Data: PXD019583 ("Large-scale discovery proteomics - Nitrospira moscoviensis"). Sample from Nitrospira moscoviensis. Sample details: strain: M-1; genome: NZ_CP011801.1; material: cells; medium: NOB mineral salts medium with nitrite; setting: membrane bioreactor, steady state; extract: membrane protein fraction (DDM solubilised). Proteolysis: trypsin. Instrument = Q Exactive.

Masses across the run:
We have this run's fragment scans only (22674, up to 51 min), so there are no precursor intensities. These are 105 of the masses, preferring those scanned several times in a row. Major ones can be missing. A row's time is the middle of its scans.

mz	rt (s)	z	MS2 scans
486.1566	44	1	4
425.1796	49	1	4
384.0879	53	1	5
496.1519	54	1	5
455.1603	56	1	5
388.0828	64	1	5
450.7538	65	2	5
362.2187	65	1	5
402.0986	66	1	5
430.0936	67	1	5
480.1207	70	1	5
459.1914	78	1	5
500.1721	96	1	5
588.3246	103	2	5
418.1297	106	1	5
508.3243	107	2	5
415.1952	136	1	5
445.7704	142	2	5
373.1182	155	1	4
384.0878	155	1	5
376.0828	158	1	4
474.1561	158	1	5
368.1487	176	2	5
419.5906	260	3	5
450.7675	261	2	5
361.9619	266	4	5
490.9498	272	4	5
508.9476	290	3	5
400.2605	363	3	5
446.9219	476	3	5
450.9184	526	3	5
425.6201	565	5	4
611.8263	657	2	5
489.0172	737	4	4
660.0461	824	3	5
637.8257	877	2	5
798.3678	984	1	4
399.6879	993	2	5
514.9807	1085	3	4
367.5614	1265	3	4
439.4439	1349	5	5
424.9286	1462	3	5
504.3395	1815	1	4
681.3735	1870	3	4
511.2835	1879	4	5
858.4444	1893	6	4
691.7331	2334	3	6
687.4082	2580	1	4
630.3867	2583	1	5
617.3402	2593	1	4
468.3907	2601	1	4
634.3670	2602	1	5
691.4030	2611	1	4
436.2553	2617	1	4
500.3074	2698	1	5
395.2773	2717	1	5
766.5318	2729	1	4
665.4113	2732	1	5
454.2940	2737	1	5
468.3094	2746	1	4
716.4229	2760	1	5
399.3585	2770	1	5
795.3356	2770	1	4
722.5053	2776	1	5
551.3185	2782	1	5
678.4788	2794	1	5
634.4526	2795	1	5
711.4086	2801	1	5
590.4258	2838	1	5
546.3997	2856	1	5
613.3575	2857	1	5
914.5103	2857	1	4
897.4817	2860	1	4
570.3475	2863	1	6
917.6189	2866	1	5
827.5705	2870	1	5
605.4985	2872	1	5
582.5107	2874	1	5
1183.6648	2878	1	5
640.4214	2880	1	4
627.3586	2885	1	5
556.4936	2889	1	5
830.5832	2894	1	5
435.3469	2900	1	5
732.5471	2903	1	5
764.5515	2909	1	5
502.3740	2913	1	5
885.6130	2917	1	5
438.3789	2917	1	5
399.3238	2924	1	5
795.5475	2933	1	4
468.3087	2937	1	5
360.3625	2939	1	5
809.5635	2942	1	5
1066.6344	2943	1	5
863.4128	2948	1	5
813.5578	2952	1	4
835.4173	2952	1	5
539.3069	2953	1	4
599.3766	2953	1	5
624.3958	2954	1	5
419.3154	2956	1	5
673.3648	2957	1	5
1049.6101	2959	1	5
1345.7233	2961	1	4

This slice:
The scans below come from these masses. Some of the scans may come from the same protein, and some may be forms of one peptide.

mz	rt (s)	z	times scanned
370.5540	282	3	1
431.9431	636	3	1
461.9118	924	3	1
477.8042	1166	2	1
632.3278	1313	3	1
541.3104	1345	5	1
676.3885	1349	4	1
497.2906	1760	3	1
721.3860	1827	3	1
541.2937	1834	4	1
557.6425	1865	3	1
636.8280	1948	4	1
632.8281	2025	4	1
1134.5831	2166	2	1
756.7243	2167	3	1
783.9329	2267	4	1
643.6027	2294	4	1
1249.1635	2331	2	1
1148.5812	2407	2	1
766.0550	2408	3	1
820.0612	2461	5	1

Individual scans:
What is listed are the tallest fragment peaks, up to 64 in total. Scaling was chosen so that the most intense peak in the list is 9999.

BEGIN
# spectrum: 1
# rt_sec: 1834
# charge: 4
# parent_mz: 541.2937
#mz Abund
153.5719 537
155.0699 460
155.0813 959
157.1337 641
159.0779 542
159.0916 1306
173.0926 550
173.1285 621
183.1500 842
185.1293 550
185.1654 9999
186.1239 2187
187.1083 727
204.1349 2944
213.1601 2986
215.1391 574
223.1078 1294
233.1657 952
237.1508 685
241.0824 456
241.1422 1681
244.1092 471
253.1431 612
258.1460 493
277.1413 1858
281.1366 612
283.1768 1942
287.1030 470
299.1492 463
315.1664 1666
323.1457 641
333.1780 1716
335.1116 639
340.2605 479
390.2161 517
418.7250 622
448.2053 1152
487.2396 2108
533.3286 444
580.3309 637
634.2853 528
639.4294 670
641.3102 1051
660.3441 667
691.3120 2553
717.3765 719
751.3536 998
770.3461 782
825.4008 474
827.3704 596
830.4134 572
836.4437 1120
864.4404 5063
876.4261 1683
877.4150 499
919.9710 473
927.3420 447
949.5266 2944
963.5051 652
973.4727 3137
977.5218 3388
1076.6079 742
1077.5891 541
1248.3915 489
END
Peak assignments:
| m/z | ion |
|---|---|
| 204.1349 | y2 +GK |
| 333.1780 | y3 +E |
| 448.2053 | y4 +D |
| 634.2853 | y5 +W |
| 691.3120 | y6 +G |
| 876.4261 | y8 +GK |
| 973.4727 | y9 +P |
| 487.2396 | y9(2+) |
| 213.1601 | b2 +LV |
| 186.1239 | y2-H2O |
| 187.1083 | y2-NH3 |
| 315.1664 | y3-H2O |
| 185.1654 | a2 |
| 155.0813 | int(PG) |
| 244.1092 | int(GW) |
| 283.1768 | int(PGK) |
| 641.3102 | int(PGKGWD) |
| 159.0916 | immonium W |
First choice: LVLFERNFGLPGKGWDEGK
Confidence in the match: confident

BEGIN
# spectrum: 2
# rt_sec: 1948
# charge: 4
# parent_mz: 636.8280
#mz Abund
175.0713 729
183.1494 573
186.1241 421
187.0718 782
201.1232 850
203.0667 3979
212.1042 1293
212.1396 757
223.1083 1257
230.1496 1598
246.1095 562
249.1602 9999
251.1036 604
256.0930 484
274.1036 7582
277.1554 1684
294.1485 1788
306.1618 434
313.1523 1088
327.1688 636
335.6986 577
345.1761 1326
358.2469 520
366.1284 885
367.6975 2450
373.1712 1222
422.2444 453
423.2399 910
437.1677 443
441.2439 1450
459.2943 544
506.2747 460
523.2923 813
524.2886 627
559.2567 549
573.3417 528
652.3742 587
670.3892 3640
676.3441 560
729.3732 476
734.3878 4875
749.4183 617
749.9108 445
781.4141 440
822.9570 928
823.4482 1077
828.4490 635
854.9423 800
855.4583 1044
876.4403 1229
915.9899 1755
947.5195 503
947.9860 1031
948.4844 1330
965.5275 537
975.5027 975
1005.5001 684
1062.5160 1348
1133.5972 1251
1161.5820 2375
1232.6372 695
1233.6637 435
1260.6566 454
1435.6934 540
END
Peak assignments:
| m/z | ion |
|---|---|
| 294.1485 | y2 +M(+15.99)K |
| 422.2444 | y3 +K |
| 523.2923 | y4 +T |
| 734.3878 | y6 +PN |
| 367.6975 | y6(2+) |
| 781.4141 | y13(2+) |
| 854.9423 | y14(2+) +F |
| 947.9860 | y15(2+) +W |
| 277.1554 | b2 +LY |
| 230.1496 | y2-CH4SO |
| 358.2469 | y3-CH4SO |
| 459.2943 | y4-CH4SO |
| 670.3892 | y6-CH4SO |
| 335.6986 | y6-CH4SO(2+) |
| 749.4183 | y13-CH4SO(2+) |
| 915.9899 | y15-CH4SO(2+) |
| 249.1602 | a2 |
| 256.0930 | int(SDA-H2O) |
| 274.1036 | int(SDA) |
| 313.1523 | int(PNT) |
| 366.1284 | int(YSD) |
| 373.1712 | int(SDAV) |
| 437.1677 | int(YSDA) |
| 441.2439 | int(PNTK) |
| 948.4844 | y15(2+)+i |
First choice: LYSDAVWFWRISEGVPNTKM(+15.99)K at M+1
Confidence in the match: fairly confident

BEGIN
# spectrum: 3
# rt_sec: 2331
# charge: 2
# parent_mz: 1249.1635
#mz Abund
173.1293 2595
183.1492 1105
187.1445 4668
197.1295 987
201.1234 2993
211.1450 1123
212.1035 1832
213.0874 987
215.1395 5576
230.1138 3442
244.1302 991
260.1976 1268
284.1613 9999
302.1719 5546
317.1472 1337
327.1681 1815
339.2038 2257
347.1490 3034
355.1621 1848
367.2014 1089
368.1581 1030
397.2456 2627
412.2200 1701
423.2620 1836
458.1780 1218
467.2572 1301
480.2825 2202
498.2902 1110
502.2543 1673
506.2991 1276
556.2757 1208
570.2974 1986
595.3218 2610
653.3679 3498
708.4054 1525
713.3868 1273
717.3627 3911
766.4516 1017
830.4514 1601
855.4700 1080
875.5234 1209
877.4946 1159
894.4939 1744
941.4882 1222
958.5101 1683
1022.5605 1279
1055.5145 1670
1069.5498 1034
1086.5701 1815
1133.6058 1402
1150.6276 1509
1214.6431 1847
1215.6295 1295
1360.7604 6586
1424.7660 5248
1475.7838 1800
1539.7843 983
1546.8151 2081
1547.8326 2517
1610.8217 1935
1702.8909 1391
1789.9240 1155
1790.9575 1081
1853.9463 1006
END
Peak assignments:
| m/z | ion |
|---|---|
| 260.1976 | y2 +LK |
| 423.2620 | y3 +Y |
| 570.2974 | y4 +M(+15.99) |
| 717.3627 | y5 +F |
| 830.4514 | y6 +I |
| 1086.5701 | y8 +QQ |
| 1424.7660 | y11 +PIQ |
| 1610.8217 | y13 +AD |
| 1853.9463 | y16 +SGV |
| 215.1395 | b2 +TL |
| 302.1719 | b3 +S |
| 506.2991 | y4-CH4SO |
| 653.3679 | y5-CH4SO |
| 766.4516 | y6-CH4SO |
| 1069.5498 | y8-NH3 |
| 1150.6276 | y9-CH4SO |
| 1360.7604 | y11-CH4SO |
| 1475.7838 | y12-CH4SO |
| 197.1295 | b2-H2O |
| 284.1613 | b3-H2O |
| 397.2456 | b4-H2O |
| 498.2902 | b5-H2O |
| 713.3868 | b7-H2O |
| 941.4882 | b10-NH3 |
| 187.1445 | a2 |
| 173.1293 | int(LS-CO) |
| 183.1492 | int(PI-CO) |
| 201.1234 | int(LS) |
| 211.1450 | int(PI) |
| 212.1035 | int(TQ-H2O) |
| 213.0874 | int(DP) |
| 230.1138 | int(TQ) |
| 244.1302 | int(SGV) |
| 317.1472 | int(TQS) |
| 339.2038 | int(PIQ) |
| 458.1780 | int(FM(+15.99)Y) |
| 595.3218 | int(PIQQQ) |
| 708.4054 | int(PIQQQI) |
First choice: TLSLTQSGVADPIQQQIFM(+15.99)YLK
Confidence in the match: confident

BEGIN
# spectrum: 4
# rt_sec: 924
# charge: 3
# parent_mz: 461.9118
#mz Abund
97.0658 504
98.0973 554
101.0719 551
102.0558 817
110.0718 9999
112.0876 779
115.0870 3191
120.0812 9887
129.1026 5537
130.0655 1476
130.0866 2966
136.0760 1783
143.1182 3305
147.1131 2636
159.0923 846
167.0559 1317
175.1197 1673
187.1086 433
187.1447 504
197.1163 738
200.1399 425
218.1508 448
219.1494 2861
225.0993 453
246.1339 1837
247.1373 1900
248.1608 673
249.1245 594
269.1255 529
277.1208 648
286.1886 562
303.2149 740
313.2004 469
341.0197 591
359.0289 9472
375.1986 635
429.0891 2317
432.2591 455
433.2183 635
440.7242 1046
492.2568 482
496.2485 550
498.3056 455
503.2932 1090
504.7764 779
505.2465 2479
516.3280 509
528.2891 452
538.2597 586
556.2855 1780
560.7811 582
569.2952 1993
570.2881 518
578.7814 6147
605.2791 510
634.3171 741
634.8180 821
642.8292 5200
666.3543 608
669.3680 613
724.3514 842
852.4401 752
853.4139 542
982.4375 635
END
Peak assignments:
| m/z | ion |
|---|---|
| 147.1131 | y1 +K |
| 303.2149 | y2 +R |
| 432.2591 | y3 +E |
| 503.2932 | y4 +A |
| 666.3543 | y5 +Y |
| 852.4401 | y6 +W |
| 504.7764 | y7(2+) +R |
| 569.2952 | y8(2+) +E |
| 642.8292 | y9(2+) +F |
| 129.1026 | y1-H2O |
| 130.0866 | y1-NH3 |
| 286.1886 | y2-NH3 |
| 560.7811 | y8-NH3(2+) |
| 634.3171 | y9-NH3(2+) |
| 219.1494 | a2 |
| 433.2183 | int(FER) |
| 102.0558 | immonium E |
| 112.0876 | immonium R-NH3 |
| 120.0812 | immonium F |
| 136.0760 | immonium Y |
| 159.0923 | immonium W |
| 634.8180 | y9-NH3(2+)+i |
First choice: VFERWYAERK
Confidence in the match: confident

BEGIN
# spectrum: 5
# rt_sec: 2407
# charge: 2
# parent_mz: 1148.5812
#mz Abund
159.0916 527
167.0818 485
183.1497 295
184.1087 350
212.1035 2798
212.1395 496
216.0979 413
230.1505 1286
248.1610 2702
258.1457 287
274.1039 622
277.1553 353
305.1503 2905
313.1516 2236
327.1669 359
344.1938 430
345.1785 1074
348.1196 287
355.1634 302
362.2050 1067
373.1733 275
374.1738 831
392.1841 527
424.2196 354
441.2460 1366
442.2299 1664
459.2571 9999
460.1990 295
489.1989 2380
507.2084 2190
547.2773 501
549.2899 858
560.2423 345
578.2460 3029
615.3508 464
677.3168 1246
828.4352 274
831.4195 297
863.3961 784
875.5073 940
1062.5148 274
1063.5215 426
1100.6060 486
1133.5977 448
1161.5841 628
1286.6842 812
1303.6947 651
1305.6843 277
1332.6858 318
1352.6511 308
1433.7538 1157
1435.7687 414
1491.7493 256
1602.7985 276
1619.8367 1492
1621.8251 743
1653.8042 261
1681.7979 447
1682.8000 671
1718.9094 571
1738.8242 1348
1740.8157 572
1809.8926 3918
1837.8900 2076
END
Peak assignments:
| m/z | ion |
|---|---|
| 248.1610 | y2 +TK |
| 362.2050 | y3 +N |
| 459.2571 | y4 +P |
| 615.3508 | y6 +GV |
| 831.4195 | y8 +SE |
| 1100.6060 | y10 +RI |
| 1286.6842 | y11 +W |
| 1433.7538 | y12 +F |
| 1619.8367 | y13 +W |
| 1718.9094 | y14 +V |
| 305.1503 | b2 +(+27.99)-LY |
| 392.1841 | b3 +S |
| 507.2084 | b4 +D |
| 578.2460 | b5 +A |
| 677.3168 | b6 +V |
| 863.3961 | b7 +W |
| 1352.6511 | b10 +FWR |
| 1681.7979 | b13 +ISE |
| 1738.8242 | b14 +G |
| 1837.8900 | b15 +V |
| 230.1505 | y2-H2O |
| 344.1938 | y3-H2O |
| 345.1785 | y3-NH3 |
| 441.2460 | y4-H2O |
| 442.2299 | y4-NH3 |
| 1602.7985 | y13-NH3 |
| 374.1738 | b3-H2O |
| 489.1989 | b4-H2O |
| 560.2423 | b5-H2O |
| 277.1553 | a2 |
| 1653.8042 | a13 |
| 1809.8926 | a15 |
| 184.1087 | int(PN-CO) |
| 212.1035 | int(PN) |
| 216.0979 | int(NT) |
| 274.1039 | int(SDA) |
| 313.1516 | int(PNT) |
| 373.1733 | int(SDAV) |
| 159.0916 | immonium W |
| 1682.8000 | b13+i |
First choice: (+27.99)-LYSDAVWFWRISEGVPNTK
Confidence in the match: fairly confident

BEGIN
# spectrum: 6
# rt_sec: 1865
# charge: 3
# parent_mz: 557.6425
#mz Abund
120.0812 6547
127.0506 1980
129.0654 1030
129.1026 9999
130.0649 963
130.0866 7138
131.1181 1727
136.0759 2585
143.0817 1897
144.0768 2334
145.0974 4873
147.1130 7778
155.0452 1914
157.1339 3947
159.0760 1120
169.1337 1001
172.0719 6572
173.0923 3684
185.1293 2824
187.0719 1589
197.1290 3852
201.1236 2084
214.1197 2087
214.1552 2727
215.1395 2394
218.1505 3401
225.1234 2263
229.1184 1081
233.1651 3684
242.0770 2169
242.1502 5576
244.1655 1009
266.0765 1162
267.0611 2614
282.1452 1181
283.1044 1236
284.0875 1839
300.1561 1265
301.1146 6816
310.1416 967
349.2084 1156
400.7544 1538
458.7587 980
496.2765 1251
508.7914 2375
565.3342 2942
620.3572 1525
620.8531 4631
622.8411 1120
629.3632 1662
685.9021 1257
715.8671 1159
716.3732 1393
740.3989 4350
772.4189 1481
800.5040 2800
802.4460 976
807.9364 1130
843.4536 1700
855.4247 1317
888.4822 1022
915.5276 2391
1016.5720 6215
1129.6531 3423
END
Peak assignments:
| m/z | ion |
|---|---|
| 147.1130 | y1 +K |
| 218.1505 | y2 +A |
| 800.5040 | y7 |
| 400.7544 | y7(2+) |
| 915.5276 | y8 +D |
| 1016.5720 | y9 +T |
| 508.7914 | y9(2+) |
| 1129.6531 | y10 +L |
| 565.3342 | y10(2+) |
| 629.3632 | y11(2+) +Q |
| 685.9021 | y12(2+) +I |
| 172.0719 | b2 +NG |
| 301.1146 | b3 +E |
| 129.1026 | y1-H2O |
| 130.0866 | y1-NH3 |
| 201.1236 | y2-NH3 |
| 620.3572 | y11-H2O(2+) |
| 620.8531 | y11-NH3(2+) |
| 155.0452 | b2-NH3 |
| 283.1044 | b3-H2O |
| 284.0875 | b3-NH3 |
| 144.0768 | a2 |
| 157.1339 | int(AL-CO) |
| 159.0760 | int(GE-CO) |
| 185.1293 | int(AL) |
| 187.0719 | int(GE) |
| 197.1290 | int(LT-H2O) |
| 214.1552 | int(IQ-CO) |
| 215.1395 | int(LT) |
| 242.1502 | int(IQ) |
| 282.1452 | int(GEI-H2O) |
| 300.1561 | int(GEI) |
First choice: NGEIQLTDALRELAK
Confidence in the match: confident

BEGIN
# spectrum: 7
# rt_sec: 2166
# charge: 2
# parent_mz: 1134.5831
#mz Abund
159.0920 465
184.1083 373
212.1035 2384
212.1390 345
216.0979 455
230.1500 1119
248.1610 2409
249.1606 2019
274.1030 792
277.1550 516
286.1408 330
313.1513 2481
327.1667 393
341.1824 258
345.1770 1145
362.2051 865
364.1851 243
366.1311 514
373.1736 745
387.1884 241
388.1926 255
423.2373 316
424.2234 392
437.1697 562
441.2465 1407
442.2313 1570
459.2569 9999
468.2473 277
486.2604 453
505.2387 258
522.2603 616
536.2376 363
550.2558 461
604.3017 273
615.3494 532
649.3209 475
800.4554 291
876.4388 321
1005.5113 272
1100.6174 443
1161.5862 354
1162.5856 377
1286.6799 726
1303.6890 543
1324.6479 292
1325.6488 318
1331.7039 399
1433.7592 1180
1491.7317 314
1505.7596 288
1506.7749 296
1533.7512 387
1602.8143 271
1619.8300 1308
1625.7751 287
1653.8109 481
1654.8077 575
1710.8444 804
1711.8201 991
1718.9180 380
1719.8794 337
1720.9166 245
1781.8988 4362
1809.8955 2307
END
Relative to scan 5, this peptide measures about 28.00 Da lighter. The peaks in common include that scan's y3, y4, y6, y10, y11, y12, y13 and y14. Moved by the same mass: scan 5's b2 to 277.1550, b3 to 364.1851, b5 to 550.2558, b6 to 649.3209, b10 to 1324.6479.
Peak assignments:
| m/z | ion |
|---|---|
| 248.1610 | y2 +TK |
| 362.2051 | y3 +N |
| 459.2569 | y4 +P |
| 615.3494 | y6 +GV |
| 1100.6174 | y10 |
| 1286.6799 | y11 +W |
| 1433.7592 | y12 +F |
| 1619.8300 | y13 +W |
| 1718.9180 | y14 +V |
| 277.1550 | b2 +LY |
| 364.1851 | b3 +S |
| 550.2558 | b5 +DA |
| 649.3209 | b6 +V |
| 1324.6479 | b10 |
| 1653.8109 | b13 +ISE |
| 1710.8444 | b14 +G |
| 1809.8955 | b15 +V |
| 230.1500 | y2-H2O |
| 345.1770 | y3-NH3 |
| 441.2465 | y4-H2O |
| 442.2313 | y4-NH3 |
| 1602.8143 | y13-NH3 |
| 1506.7749 | b12-H2O |
| 249.1606 | a2 |
| 522.2603 | a5 |
| 1781.8988 | a15 |
| 184.1083 | int(PN-CO) |
| 212.1035 | int(PN) |
| 216.0979 | int(NT) |
| 274.1030 | int(SDA) |
| 286.1408 | int(DAV) |
| 313.1513 | int(PNT) |
| 366.1311 | int(YSD) |
| 373.1736 | int(SDAV) |
| 387.1884 | int(ISEG) |
| 437.1697 | int(YSDA) |
| 159.0920 | immonium W |
| 1325.6488 | b10+i |
| 1654.8077 | b13+i |
First choice: LYSDAVWFWRISEGVPNTK
Confidence in the match: confident

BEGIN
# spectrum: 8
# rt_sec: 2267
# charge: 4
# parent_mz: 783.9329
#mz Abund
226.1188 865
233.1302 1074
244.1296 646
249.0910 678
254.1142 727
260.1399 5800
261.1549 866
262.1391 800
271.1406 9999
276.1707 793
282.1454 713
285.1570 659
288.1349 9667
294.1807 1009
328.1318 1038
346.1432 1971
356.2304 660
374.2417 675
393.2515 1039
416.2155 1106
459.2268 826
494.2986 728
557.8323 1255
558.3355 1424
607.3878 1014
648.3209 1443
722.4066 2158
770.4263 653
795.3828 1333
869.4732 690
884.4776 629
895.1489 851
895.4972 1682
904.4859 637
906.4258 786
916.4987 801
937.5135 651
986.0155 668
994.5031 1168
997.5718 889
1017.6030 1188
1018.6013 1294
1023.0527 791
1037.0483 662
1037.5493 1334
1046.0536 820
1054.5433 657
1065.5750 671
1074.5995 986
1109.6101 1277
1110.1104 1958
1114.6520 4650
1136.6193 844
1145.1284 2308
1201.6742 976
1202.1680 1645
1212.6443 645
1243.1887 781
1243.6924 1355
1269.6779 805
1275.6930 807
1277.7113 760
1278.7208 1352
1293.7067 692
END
Peak assignments:
| m/z | ion |
|---|---|
| 261.1549 | y2 +NK |
| 374.2417 | y3 +L |
| 1109.6101 | y19(2+) |
| 1145.1284 | y20(2+) +A |
| 1201.6742 | y21(2+) +I |
| 916.4987 | y24(3+) +PTM(+15.99) |
| 271.1406 | b3 +AQA |
| 244.1296 | y2-NH3 |
| 356.2304 | y3-H2O |
| 1065.5750 | y18-NH3(2+) |
| 1136.6193 | y20-NH3(2+) |
| 254.1142 | b3-NH3 |
| 328.1318 | int(PTM(+15.99)-H2O) |
| 346.1432 | int(PTM(+15.99)) |
| 459.2268 | int(LPTM(+15.99)) |
| 1110.1104 | y19(2+)+i |
| 1202.1680 | y21(2+)+i |
First choice: AQALPTM(+15.99)IAAQVIGRDTGNWYRTLILNK at M+2
Confidence in the match: fairly confident

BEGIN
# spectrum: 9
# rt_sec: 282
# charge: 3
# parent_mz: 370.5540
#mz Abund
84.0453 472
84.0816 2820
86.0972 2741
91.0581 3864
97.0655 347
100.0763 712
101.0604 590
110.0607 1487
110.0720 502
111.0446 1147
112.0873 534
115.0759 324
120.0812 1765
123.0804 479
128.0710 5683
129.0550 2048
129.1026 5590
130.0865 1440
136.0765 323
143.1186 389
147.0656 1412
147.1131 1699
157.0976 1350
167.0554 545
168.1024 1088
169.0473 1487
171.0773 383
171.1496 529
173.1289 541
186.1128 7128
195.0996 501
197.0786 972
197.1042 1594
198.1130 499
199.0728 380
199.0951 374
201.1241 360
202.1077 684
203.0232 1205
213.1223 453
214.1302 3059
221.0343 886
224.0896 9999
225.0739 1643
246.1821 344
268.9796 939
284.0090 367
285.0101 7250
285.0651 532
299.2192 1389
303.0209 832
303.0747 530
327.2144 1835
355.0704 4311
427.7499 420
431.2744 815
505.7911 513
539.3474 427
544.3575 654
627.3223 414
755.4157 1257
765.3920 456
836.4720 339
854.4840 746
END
Peak assignments:
| m/z | ion |
|---|---|
| 147.1131 | y1 +K |
| 246.1821 | y2 +V |
| 539.3474 | y4 +RH |
| 755.4157 | y6 +TD |
| 854.4840 | y7 +V |
| 427.7499 | y7(2+) |
| 505.7911 | y9(2+) +GV |
| 157.0976 | b2 +VG |
| 130.0865 | y1-NH3 |
| 836.4720 | y7-H2O |
| 129.1026 | a2 |
| 84.0816 | immonium K-NH3 |
| 110.0720 | immonium H |
| 112.0873 | immonium R-NH3 |
First choice: VGVVTDRHVK
Confidence in the match: confident

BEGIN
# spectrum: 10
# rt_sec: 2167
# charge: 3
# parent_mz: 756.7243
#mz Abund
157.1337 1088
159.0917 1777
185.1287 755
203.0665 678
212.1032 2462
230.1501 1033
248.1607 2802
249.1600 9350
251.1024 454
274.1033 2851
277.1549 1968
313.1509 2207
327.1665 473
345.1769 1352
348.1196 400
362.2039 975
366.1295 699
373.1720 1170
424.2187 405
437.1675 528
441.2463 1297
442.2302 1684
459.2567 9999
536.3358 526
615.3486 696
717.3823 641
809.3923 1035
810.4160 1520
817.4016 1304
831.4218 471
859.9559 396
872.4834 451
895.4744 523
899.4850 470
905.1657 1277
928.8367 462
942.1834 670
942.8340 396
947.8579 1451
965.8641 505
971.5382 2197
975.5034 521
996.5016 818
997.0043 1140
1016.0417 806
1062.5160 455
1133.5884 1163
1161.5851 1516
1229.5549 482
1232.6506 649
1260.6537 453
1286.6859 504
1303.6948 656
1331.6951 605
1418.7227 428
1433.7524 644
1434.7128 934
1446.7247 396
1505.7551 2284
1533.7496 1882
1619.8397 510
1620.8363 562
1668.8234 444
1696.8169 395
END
The same neutral mass as scan 7, in a different charge state and at about the same time. Shared peaks include that scan's b2, y2, y3, y4, y6, y11, y12 and y13.
Peak assignments:
| m/z | ion |
|---|---|
| 248.1607 | y2 +TK |
| 362.2039 | y3 +N |
| 459.2567 | y4 +P |
| 615.3486 | y6 +GV |
| 831.4218 | y8 +SE |
| 1286.6859 | y11 +WRI |
| 1433.7524 | y12 +F |
| 717.3823 | y12(2+) |
| 1619.8397 | y13 +W |
| 810.4160 | y13(2+) |
| 859.9559 | y14(2+) +V |
| 895.4744 | y15(2+) +A |
| 996.5016 | y17(2+) +SD |
| 277.1549 | b2 +LY |
| 230.1501 | y2-H2O |
| 345.1769 | y3-NH3 |
| 441.2463 | y4-H2O |
| 442.2302 | y4-NH3 |
| 249.1600 | a2 |
| 203.0665 | int(SD) |
| 212.1032 | int(PN) |
| 251.1024 | int(YS) |
| 274.1033 | int(SDA) |
| 313.1509 | int(PNT) |
| 348.1196 | int(YSD-H2O) |
| 366.1295 | int(YSD) |
| 373.1720 | int(SDAV) |
| 437.1675 | int(YSDA) |
| 159.0917 | immonium W |
| 997.0043 | y17(2+)+i |
| 1620.8363 | y13+i |
First choice: LYSDAVWFWRISEGVPNTK
Confidence in the match: confident

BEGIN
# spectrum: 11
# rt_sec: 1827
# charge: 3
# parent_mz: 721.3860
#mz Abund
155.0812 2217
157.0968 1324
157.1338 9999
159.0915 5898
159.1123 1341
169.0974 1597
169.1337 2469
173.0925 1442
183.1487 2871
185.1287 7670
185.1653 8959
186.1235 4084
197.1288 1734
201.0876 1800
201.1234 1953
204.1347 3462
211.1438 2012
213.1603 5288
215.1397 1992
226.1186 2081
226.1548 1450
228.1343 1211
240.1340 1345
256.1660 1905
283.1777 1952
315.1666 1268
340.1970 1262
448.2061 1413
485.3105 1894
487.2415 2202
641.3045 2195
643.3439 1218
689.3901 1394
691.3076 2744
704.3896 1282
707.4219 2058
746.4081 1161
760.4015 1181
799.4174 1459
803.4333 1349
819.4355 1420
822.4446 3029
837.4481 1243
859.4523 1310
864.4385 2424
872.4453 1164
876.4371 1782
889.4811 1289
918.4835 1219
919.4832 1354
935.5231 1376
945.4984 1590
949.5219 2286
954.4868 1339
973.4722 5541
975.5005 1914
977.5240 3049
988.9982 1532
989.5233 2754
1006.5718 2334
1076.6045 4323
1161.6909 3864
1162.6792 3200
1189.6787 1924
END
The same neutral mass as scan 1, at another charge and at about the same time. The peaks in common include that scan's b2, y2, y4, y6, y9 and y9(2+).
Peak assignments:
| m/z | ion |
|---|---|
| 204.1347 | y2 +GK |
| 448.2061 | y4 +DE |
| 691.3076 | y6 +GW |
| 973.4722 | y9 +PGK |
| 487.2415 | y9(2+) |
| 975.5005 | y17(2+) |
| 213.1603 | b2 +LV |
| 1076.6045 | b9 |
| 1189.6787 | b10 +L |
| 186.1235 | y2-H2O |
| 315.1666 | y3-H2O |
| 185.1653 | a2 |
| 283.1777 | int(PGK) |
| 340.1970 | int(PGKG) |
| 641.3045 | int(PGKGWD) |
| 159.0915 | immonium W |
First choice: LVLFERNFGLPGKGWDEGK
Confidence in the match: fairly confident

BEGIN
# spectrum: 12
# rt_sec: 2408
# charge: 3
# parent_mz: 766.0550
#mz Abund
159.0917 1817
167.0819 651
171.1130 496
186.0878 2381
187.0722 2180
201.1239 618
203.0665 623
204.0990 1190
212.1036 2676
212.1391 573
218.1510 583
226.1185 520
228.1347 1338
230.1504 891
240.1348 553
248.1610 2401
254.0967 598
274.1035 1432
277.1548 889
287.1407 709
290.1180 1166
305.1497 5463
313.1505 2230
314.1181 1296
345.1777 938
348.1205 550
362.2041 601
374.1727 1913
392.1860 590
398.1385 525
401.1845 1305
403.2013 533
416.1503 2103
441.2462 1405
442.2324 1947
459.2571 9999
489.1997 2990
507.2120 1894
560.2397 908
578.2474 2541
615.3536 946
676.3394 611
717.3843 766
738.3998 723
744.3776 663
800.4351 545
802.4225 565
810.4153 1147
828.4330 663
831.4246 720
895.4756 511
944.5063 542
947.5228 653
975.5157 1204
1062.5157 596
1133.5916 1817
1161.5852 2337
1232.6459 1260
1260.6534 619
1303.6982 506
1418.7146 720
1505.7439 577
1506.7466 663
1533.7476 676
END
The same neutral mass as scan 5, in a different charge state and at about the same time. Recurring here: that scan's b3, b4, b5, y2, y3, y4, y6 and y8.
Peak assignments:
| m/z | ion |
|---|---|
| 248.1610 | y2 +TK |
| 362.2041 | y3 +N |
| 459.2571 | y4 +P |
| 615.3536 | y6 +GV |
| 831.4246 | y8 +SE |
| 944.5063 | y9 +I |
| 717.3843 | y12(2+) +FWR |
| 810.4153 | y13(2+) +W |
| 895.4756 | y15(2+) +AV |
| 305.1497 | b2 +(+27.99)-LY |
| 392.1860 | b3 +S |
| 507.2120 | b4 +D |
| 578.2474 | b5 +A |
| 230.1504 | y2-H2O |
| 345.1777 | y3-NH3 |
| 441.2462 | y4-H2O |
| 442.2324 | y4-NH3 |
| 287.1407 | b2-H2O |
| 374.1727 | b3-H2O |
| 489.1997 | b4-H2O |
| 560.2397 | b5-H2O |
| 277.1548 | a2 |
| 171.1130 | int(AV) |
| 187.0722 | int(DA) |
| 201.1239 | int(IS) |
| 203.0665 | int(SD) |
| 212.1036 | int(PN) |
| 274.1035 | int(SDA) |
| 313.1505 | int(PNT) |
| 676.3394 | int(WFWR) |
| 159.0917 | immonium W |
First choice: (+27.99)-LYSDAVWFWRISEGVPNTK
Confidence in the match: fairly confident

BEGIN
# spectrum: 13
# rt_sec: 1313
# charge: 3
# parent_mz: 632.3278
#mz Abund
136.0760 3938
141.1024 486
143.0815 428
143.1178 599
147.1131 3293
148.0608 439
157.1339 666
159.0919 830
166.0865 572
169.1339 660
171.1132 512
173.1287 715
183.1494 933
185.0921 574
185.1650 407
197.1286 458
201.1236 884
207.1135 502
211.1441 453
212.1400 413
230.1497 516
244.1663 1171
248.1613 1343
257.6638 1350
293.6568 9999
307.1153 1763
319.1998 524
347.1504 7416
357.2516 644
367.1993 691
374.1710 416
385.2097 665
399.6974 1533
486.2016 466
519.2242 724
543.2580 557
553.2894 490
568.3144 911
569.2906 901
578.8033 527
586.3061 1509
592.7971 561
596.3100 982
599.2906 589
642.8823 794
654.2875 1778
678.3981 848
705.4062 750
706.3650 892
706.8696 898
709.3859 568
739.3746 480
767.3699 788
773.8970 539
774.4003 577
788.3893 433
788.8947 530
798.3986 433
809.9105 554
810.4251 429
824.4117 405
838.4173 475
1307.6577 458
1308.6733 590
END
Peak assignments:
| m/z | ion |
|---|---|
| 147.1131 | y1 +K |
| 248.1613 | y2 +T |
| 319.1998 | y3 +A |
| 596.3100 | y6 +GGY |
| 709.3859 | y7 +I |
| 1307.6577 | y12 |
| 586.3061 | b5 |
| 293.6568 | b5(2+) |
| 798.3986 | b7 +PD |
| 399.6974 | b7(2+) |
| 592.7971 | b10(2+) +SWI |
| 706.3650 | b13(2+) +IGG |
| 230.1497 | y2-H2O |
| 143.1178 | int(IG-CO) |
| 171.1132 | int(IG) |
| 486.2016 | int(PDSW) |
| 136.0760 | immonium Y |
| 159.0919 | immonium W |
| 706.8696 | b13(2+)+i |
First choice: SRRADPDSWIIGGYATK at M+2
Confidence in the match: confident

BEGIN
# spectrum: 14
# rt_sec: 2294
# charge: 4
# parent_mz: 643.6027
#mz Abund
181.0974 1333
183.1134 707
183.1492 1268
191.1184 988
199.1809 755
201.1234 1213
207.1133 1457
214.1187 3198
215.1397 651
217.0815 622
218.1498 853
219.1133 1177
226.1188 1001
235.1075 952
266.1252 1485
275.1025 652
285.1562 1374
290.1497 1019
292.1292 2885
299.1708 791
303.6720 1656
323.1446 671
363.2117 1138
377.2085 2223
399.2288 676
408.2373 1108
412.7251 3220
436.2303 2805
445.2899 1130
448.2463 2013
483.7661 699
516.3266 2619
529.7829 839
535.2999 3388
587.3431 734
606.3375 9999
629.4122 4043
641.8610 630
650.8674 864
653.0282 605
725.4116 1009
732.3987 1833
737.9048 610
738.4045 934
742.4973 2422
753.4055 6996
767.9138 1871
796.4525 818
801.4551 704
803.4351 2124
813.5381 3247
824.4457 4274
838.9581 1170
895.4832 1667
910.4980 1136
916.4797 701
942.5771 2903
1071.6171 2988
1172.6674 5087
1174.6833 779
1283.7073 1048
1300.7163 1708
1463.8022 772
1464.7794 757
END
Peak assignments:
| m/z | ion |
|---|---|
| 218.1498 | y2 +AK |
| 445.2899 | y4 +RA |
| 516.3266 | y5 +A |
| 629.4122 | y6 +L |
| 742.4973 | y7 +I |
| 813.5381 | y8 +A |
| 942.5771 | y9 +E |
| 1071.6171 | y10 +E |
| 1172.6674 | y11 +T |
| 1300.7163 | y12 +Q |
| 650.8674 | y12(2+) |
| 1463.8022 | y13 +Y |
| 732.3987 | y13(2+) |
| 767.9138 | y14(2+) +A |
| 803.4351 | y15(2+) +A |
| 838.9581 | y16(2+) +A |
| 266.1252 | b2 +HQ |
| 323.1446 | b3 +G |
| 436.2303 | b4 +I |
| 535.2999 | b5 +V |
| 606.3375 | b6 +A |
| 303.6720 | b6(2+) |
| 753.4055 | b7 +F |
| 377.2085 | b7(2+) |
| 824.4457 | b8 +A |
| 412.7251 | b8(2+) |
| 895.4832 | b9 +A |
| 448.2463 | b9(2+) |
| 483.7661 | b10(2+) +A |
| 201.1234 | y2-NH3 |
| 1283.7073 | y12-NH3 |
| 641.8610 | y12-H2O(2+) |
| 408.2373 | a4 |
| 725.4116 | a7 |
| 796.4525 | a8 |
| 191.1184 | int(AF-CO) |
| 207.1133 | int(AY-CO) |
| 214.1187 | int(AAA) |
| 219.1133 | int(AF) |
| 235.1075 | int(AY) |
| 285.1562 | int(AAAA) |
| 290.1497 | int(AFA) |
| 292.1292 | int(YQ) |
| 299.1708 | int(QGI) |
First choice: HQGIVAFAAAAAYQTEEAILARAAK
Confidence in the match: fairly confident

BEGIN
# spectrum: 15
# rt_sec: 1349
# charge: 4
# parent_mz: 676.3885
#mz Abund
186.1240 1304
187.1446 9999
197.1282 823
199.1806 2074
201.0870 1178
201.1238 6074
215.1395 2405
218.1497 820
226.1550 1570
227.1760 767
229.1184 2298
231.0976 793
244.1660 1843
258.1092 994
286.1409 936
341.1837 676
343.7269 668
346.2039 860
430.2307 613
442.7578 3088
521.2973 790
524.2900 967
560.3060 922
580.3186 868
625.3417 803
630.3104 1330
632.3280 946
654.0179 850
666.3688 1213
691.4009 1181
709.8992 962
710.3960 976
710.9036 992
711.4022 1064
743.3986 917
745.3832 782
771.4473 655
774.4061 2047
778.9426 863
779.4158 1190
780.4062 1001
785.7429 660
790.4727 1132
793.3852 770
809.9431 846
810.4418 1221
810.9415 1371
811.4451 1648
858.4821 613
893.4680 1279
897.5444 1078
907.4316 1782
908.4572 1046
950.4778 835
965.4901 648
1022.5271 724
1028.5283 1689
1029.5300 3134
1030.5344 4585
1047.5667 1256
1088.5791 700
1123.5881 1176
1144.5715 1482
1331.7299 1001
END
Peak assignments:
| m/z | ion |
|---|---|
| 244.1660 | y2 +PK |
| 1331.7299 | y12 |
| 666.3688 | y12(2+) |
| 778.9426 | y14(2+) +PK |
| 521.2973 | b5 |
| 691.4009 | b7 +LG |
| 346.2039 | b7(2+) |
| 790.4727 | b8 +V |
| 1047.5667 | b10 +QE |
| 524.2900 | b10(2+) |
| 226.1550 | y2-H2O |
| 1030.5344 | b10-NH3 |
First choice: RHGAVLGVQEVPKPDVSRYGIVTPK
Confidence in the match: fairly confident

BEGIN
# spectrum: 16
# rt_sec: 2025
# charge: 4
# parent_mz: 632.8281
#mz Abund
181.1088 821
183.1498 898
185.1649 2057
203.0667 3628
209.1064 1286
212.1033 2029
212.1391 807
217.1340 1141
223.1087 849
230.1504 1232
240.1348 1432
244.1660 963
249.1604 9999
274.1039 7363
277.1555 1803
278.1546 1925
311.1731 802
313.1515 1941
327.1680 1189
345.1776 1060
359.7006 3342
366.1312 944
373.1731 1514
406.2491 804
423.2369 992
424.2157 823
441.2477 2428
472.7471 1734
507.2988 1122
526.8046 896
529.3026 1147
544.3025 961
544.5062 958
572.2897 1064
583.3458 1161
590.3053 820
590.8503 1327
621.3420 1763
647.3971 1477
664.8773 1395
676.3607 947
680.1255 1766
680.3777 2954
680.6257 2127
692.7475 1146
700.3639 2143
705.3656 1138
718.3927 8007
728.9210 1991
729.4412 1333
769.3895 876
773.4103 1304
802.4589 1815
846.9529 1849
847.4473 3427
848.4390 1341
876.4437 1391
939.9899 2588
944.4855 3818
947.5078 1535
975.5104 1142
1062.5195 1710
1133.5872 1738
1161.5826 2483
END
Peak assignments:
| m/z | ion |
|---|---|
| 278.1546 | y2 +MK |
| 406.2491 | y3 +K |
| 507.2988 | y4 +T |
| 621.3420 | y5 +N |
| 311.1731 | y5(2+) |
| 718.3927 | y6 +P |
| 359.7006 | y6(2+) |
| 240.1348 | y6(3+) |
| 680.3777 | y12(2+) |
| 773.4103 | y13(2+) +W |
| 846.9529 | y14(2+) +F |
| 939.9899 | y15(2+) +W |
| 277.1555 | b2 +LY |
| 249.1604 | a2 |
| 274.1039 | int(SDA) |
| 313.1515 | int(PNT) |
| 366.1312 | int(YSD) |
| 373.1731 | int(SDAV) |
| 441.2477 | int(PNTK) |
| 572.2897 | int(PNTKM) |
| 847.4473 | y14(2+)+i |
First choice: LYSDAVWFWRISEGVPNTKMK at M+1
Confidence in the match: confident

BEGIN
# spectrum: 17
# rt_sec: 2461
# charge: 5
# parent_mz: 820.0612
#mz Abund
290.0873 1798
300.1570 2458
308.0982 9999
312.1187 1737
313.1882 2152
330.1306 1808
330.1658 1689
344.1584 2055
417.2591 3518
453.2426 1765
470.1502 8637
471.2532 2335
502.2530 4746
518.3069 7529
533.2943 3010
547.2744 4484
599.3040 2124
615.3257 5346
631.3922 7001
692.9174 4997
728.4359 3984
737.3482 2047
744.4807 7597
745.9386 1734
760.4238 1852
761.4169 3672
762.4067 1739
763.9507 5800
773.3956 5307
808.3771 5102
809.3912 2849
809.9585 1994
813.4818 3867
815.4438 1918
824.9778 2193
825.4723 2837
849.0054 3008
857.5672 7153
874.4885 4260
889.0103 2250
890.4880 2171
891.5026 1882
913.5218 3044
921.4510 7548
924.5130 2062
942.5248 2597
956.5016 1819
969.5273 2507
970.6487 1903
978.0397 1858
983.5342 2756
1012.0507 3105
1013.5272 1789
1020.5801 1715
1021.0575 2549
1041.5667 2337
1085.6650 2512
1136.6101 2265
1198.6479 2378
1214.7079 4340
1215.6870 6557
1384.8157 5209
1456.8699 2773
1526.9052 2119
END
Peak assignments:
| m/z | ion |
|---|---|
| 417.2591 | y4 |
| 518.3069 | y5 +T |
| 631.3922 | y6 +I |
| 744.4807 | y7 +I |
| 857.5672 | y8 +I |
| 970.6487 | y9 +I |
| 1085.6650 | y10 +D |
| 1214.7079 | y11 +E |
| 1384.8157 | y13 +GI |
| 692.9174 | y13(2+) |
| 728.4359 | y14(2+) +A |
| 1526.9052 | y15 +A |
| 763.9507 | y15(2+) |
| 813.4818 | y16(2+) +V |
| 849.0054 | y17(2+) +A |
| 913.5218 | y18(2+) +E |
| 978.0397 | y19(2+) +E |
| 891.5026 | y25(3+) |
| 773.3956 | b7 |
| 983.5342 | b9 +PL |
| 599.3040 | b11(2+) +VD |
| 824.9778 | b15(2+) |
| 889.0103 | b16(2+) +Q |
| 1021.0575 | b18(2+) +YT |
| 969.5273 | y19-NH3(2+) |
| 533.2943 | b10-NH3(2+) |
| 1012.0507 | b18-H2O(2+) |
| 300.1570 | int(EAV) |
| 312.1187 | int(EEA-H2O) |
| 313.1882 | int(SPK) |
| 330.1306 | int(EEA) |
| 330.1658 | int(TVE) |
| 825.4723 | b15(2+)+i |
First choice: ASPKEM(+15.99)LPLVDKPLIQYTVEEAVAAGIEDIIIITGRGK at M+2
Confidence in the match: confident

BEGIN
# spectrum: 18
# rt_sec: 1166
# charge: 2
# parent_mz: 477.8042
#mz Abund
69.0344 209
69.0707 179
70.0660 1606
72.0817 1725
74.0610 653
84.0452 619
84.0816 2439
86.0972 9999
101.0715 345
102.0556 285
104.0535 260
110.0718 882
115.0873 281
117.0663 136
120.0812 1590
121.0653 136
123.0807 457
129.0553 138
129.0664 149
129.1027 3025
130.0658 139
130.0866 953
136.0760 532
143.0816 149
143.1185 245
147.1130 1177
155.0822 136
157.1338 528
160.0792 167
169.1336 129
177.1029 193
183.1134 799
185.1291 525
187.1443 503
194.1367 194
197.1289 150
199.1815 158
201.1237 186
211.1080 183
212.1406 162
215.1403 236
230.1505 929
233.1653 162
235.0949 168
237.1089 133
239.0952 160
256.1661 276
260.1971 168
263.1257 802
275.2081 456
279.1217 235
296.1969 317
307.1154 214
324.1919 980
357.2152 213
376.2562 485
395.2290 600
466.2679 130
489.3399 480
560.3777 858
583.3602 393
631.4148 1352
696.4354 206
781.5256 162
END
Peak assignments:
| m/z | ion |
|---|---|
| 147.1130 | y1 +K |
| 275.2081 | y2 +K |
| 376.2562 | y3 +T |
| 489.3399 | y4 +L |
| 560.3777 | y5 +A |
| 631.4148 | y6 +A |
| 211.1080 | b2 +(-17.03)-QV |
| 324.1919 | b3 +I |
| 395.2290 | b4 +A |
| 466.2679 | b5 +A |
| 129.1027 | y1-H2O |
| 130.0866 | y1-NH3 |
| 84.0452 | a1 |
| 183.1134 | a2 |
| 296.1969 | a3 |
| 115.0873 | int(AA-CO) |
| 143.0816 | int(AA) |
| 157.1338 | int(IA-CO) |
| 185.1291 | int(IA) |
| 187.1443 | int(LT-CO) |
| 197.1289 | int(LT-H2O) |
| 212.1406 | int(TK-H2O) |
| 215.1403 | int(LT) |
| 230.1505 | int(TK) |
| 256.1661 | int(IAA) |
| 357.2152 | int(AALT) |
| 72.0817 | immonium V |
| 74.0610 | immonium T |
| 84.0816 | immonium K-NH3 |
| 86.0972 | immonium L/I |
| 101.0715 | immonium Q |
First choice: (-17.03)-QVIAALTKK
Confidence in the match: confident

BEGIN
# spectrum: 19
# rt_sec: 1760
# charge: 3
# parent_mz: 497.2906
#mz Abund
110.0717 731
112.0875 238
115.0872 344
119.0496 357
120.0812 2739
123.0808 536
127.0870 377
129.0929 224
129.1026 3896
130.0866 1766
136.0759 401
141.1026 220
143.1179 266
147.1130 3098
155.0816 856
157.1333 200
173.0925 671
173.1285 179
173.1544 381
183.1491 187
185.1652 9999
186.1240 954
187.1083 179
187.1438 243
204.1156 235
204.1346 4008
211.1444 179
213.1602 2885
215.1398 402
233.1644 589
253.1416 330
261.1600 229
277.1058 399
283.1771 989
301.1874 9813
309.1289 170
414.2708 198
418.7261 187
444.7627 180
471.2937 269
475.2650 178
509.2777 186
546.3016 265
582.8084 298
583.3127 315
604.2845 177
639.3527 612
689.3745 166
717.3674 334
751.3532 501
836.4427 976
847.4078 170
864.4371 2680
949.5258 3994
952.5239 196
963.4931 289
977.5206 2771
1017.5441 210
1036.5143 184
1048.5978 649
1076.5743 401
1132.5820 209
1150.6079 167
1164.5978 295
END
Compared with scan 11, the neutral mass is about 672.29 Da lighter. Recurring here: scan 11's b2 and y2. Shifted by that mass, divided by the ion's charge: scan 11's y9 to 301.1874 (y3 here), y17(2+) to 639.3527 (y11(2+) here).
Peak assignments:
| m/z | ion |
|---|---|
| 147.1130 | y1 +K |
| 204.1346 | y2 +G |
| 301.1874 | y3 +P |
| 414.2708 | y4 +L |
| 471.2937 | y5 +G |
| 444.7627 | y8(2+) +RNF |
| 1017.5441 | y9 +E |
| 509.2777 | y9(2+) |
| 582.8084 | y10(2+) +F |
| 639.3527 | y11(2+) +L |
| 213.1602 | b2 +LV |
| 129.1026 | y1-H2O |
| 130.0866 | y1-NH3 |
| 186.1240 | y2-H2O |
| 187.1083 | y2-NH3 |
| 283.1771 | y3-H2O |
| 185.1652 | a2 |
| 127.0870 | int(PG-CO) |
| 155.0816 | int(PG) |
| 183.1491 | int(LP-CO) |
| 211.1444 | int(LP) |
| 233.1644 | int(LF-CO) |
| 261.1600 | int(LF) |
| 546.3016 | int(LFER) |
| 112.0875 | immonium R-NH3 |
| 120.0812 | immonium F |
| 583.3127 | y10(2+)+i |
First choice: LVLFERNFGLPGK
Confidence in the match: confident

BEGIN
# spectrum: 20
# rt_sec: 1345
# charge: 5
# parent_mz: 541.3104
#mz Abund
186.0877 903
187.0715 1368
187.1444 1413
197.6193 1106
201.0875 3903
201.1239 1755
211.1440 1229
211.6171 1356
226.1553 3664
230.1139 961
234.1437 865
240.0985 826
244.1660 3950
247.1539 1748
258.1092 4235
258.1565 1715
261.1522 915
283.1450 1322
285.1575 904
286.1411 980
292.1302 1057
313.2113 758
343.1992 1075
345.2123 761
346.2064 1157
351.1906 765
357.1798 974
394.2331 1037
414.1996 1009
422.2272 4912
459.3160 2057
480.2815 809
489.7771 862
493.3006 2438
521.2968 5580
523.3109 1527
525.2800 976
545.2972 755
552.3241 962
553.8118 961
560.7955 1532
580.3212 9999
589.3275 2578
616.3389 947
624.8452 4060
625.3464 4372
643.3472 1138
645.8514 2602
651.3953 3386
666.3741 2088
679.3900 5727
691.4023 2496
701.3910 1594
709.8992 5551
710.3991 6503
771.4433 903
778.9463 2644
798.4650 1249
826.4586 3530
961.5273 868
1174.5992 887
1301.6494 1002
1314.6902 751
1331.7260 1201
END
Same neutral mass as scan 15, at another charge and at about the same time. The peaks in common include that scan's b5, b7, b7(2+), y2, y12, y12(2+) and y14(2+).
Peak assignments:
| m/z | ion |
|---|---|
| 244.1660 | y2 +PK |
| 345.2123 | y3 +T |
| 1331.7260 | y12 |
| 666.3741 | y12(2+) |
| 778.9463 | y14(2+) +PK |
| 351.1906 | b3 +RHG |
| 422.2272 | b4 +A |
| 211.6171 | b4(2+) |
| 521.2968 | b5 +V |
| 261.1522 | b5(2+) |
| 691.4023 | b7 +LG |
| 346.2064 | b7(2+) |
| 226.1553 | y2-H2O |
| 394.2331 | a4 |
| 493.3006 | a5 |
| 285.1575 | int(GVQ) |
| 357.1798 | int(VQE) |
| 414.1996 | int(GVQE) |
First choice: RHGAVLGVQEVPKPDVSRYGIVTPK
Confidence in the match: fairly confident

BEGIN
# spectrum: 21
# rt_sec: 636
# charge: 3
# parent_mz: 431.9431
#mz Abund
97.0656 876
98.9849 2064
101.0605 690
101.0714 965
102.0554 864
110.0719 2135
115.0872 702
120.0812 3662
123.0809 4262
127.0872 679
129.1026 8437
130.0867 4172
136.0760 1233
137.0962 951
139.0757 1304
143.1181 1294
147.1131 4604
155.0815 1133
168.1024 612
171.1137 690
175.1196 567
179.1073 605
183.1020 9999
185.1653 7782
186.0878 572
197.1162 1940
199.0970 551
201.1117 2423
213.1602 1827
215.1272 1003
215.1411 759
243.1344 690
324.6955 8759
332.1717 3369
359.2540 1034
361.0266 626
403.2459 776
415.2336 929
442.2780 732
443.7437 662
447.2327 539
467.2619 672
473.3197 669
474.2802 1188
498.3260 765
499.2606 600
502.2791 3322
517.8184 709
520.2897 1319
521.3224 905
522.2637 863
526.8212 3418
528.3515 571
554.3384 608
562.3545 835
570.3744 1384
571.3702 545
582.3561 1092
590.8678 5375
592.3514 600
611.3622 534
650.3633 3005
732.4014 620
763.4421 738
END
Peak assignments:
| m/z | ion |
|---|---|
| 147.1131 | y1 +K |
| 473.3197 | y4 +LGR |
| 570.3744 | y5 +P |
| 498.3260 | y9(2+) |
| 562.3545 | y10(2+) +Q |
| 590.8678 | y11(2+) +G |
| 171.1137 | b2 +IG |
| 554.3384 | b5 +QVR |
| 129.1026 | y1-H2O |
| 130.0867 | y1-NH3 |
| 582.3561 | y11-NH3(2+) |
| 143.1181 | a2 |
| 101.0714 | immonium Q |
First choice: IGQVRVAPLGRK
Confidence in the match: confident

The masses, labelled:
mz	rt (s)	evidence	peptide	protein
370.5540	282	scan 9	VGVVTDRHVK	aroB
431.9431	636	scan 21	IGQVRVAPLGRK	aroB
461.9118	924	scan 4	VFERWYAERK	aroB
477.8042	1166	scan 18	(-17.03)-QVIAALTKK	aroB
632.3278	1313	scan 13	SRRADPDSWIIGGYATK at M+2	Uncharacterized protein (A0A0K2GB78)
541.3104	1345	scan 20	RHGAVLGVQEVPKPDVSRYGIVTPK	galU
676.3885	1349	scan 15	RHGAVLGVQEVPKPDVSRYGIVTPK	galU
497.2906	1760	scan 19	LVLFERNFGLPGK	Putative Cytochrome c (A0A0K2G980)
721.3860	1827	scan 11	LVLFERNFGLPGKGWDEGK	Putative Cytochrome c (A0A0K2G980)
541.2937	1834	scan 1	LVLFERNFGLPGKGWDEGK	Putative Cytochrome c (A0A0K2G980)
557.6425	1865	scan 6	NGEIQLTDALRELAK	galU
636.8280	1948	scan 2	LYSDAVWFWRISEGVPNTKM(+15.99)K at M+1	Putative Cytochrome c (A0A0K2G980)
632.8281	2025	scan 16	LYSDAVWFWRISEGVPNTKMK at M+1	Putative Cytochrome c (A0A0K2G980)
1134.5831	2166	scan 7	LYSDAVWFWRISEGVPNTK	Putative Cytochrome c (A0A0K2G980)
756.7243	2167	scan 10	LYSDAVWFWRISEGVPNTK	Putative Cytochrome c (A0A0K2G980)
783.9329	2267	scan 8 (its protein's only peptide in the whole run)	AQALPTM(+15.99)IAAQVIGRDTGNWYRTLILNK at M+2	Cell shape-determining protein MreC (A0A0K2G8W5) (rests on one peptide)
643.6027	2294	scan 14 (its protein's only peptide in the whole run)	HQGIVAFAAAAAYQTEEAILARAAK	yacO (rests on one peptide)
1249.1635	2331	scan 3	TLSLTQSGVADPIQQQIFM(+15.99)YLK	Uncharacterized protein (A0A0K2GB78)
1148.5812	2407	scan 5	(+27.99)-LYSDAVWFWRISEGVPNTK	Putative Cytochrome c (A0A0K2G980)
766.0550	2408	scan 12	(+27.99)-LYSDAVWFWRISEGVPNTK	Putative Cytochrome c (A0A0K2G980)
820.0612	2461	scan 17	ASPKEM(+15.99)LPLVDKPLIQYTVEEAVAAGIEDIIIITGRGK at M+2	galU

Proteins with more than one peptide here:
- Scans 1, 2, 5, 7, 10, 11, 12, 16 and 19: 4 peptides of Putative Cytochrome c (NITMOv2_0731, A0A0K2G980). These scans cover residues 103-123 and 137-155 of its 182 residues.
- Scans 3 and 13: 2 peptides of Uncharacterized protein (NITMOv2_1415, A0A0K2GB78). These scans cover residues 31-52 and 60-76 of its 152 residues.
- Scans 4, 9, 18 and 21: 4 peptides of 3-dehydroquinate synthase (aroB, A0A0K2G9M9). These scans cover residues 41-50, 56-64 and 341-362 of its 376 residues.
- Scans 6, 15, 17 and 20: 3 peptides of UTP--glucose-1-phosphate uridylyltransferase (galU, A0A0K2GG59). These scans cover residues 25-62, 153-177 and 226-240 of its 297 residues.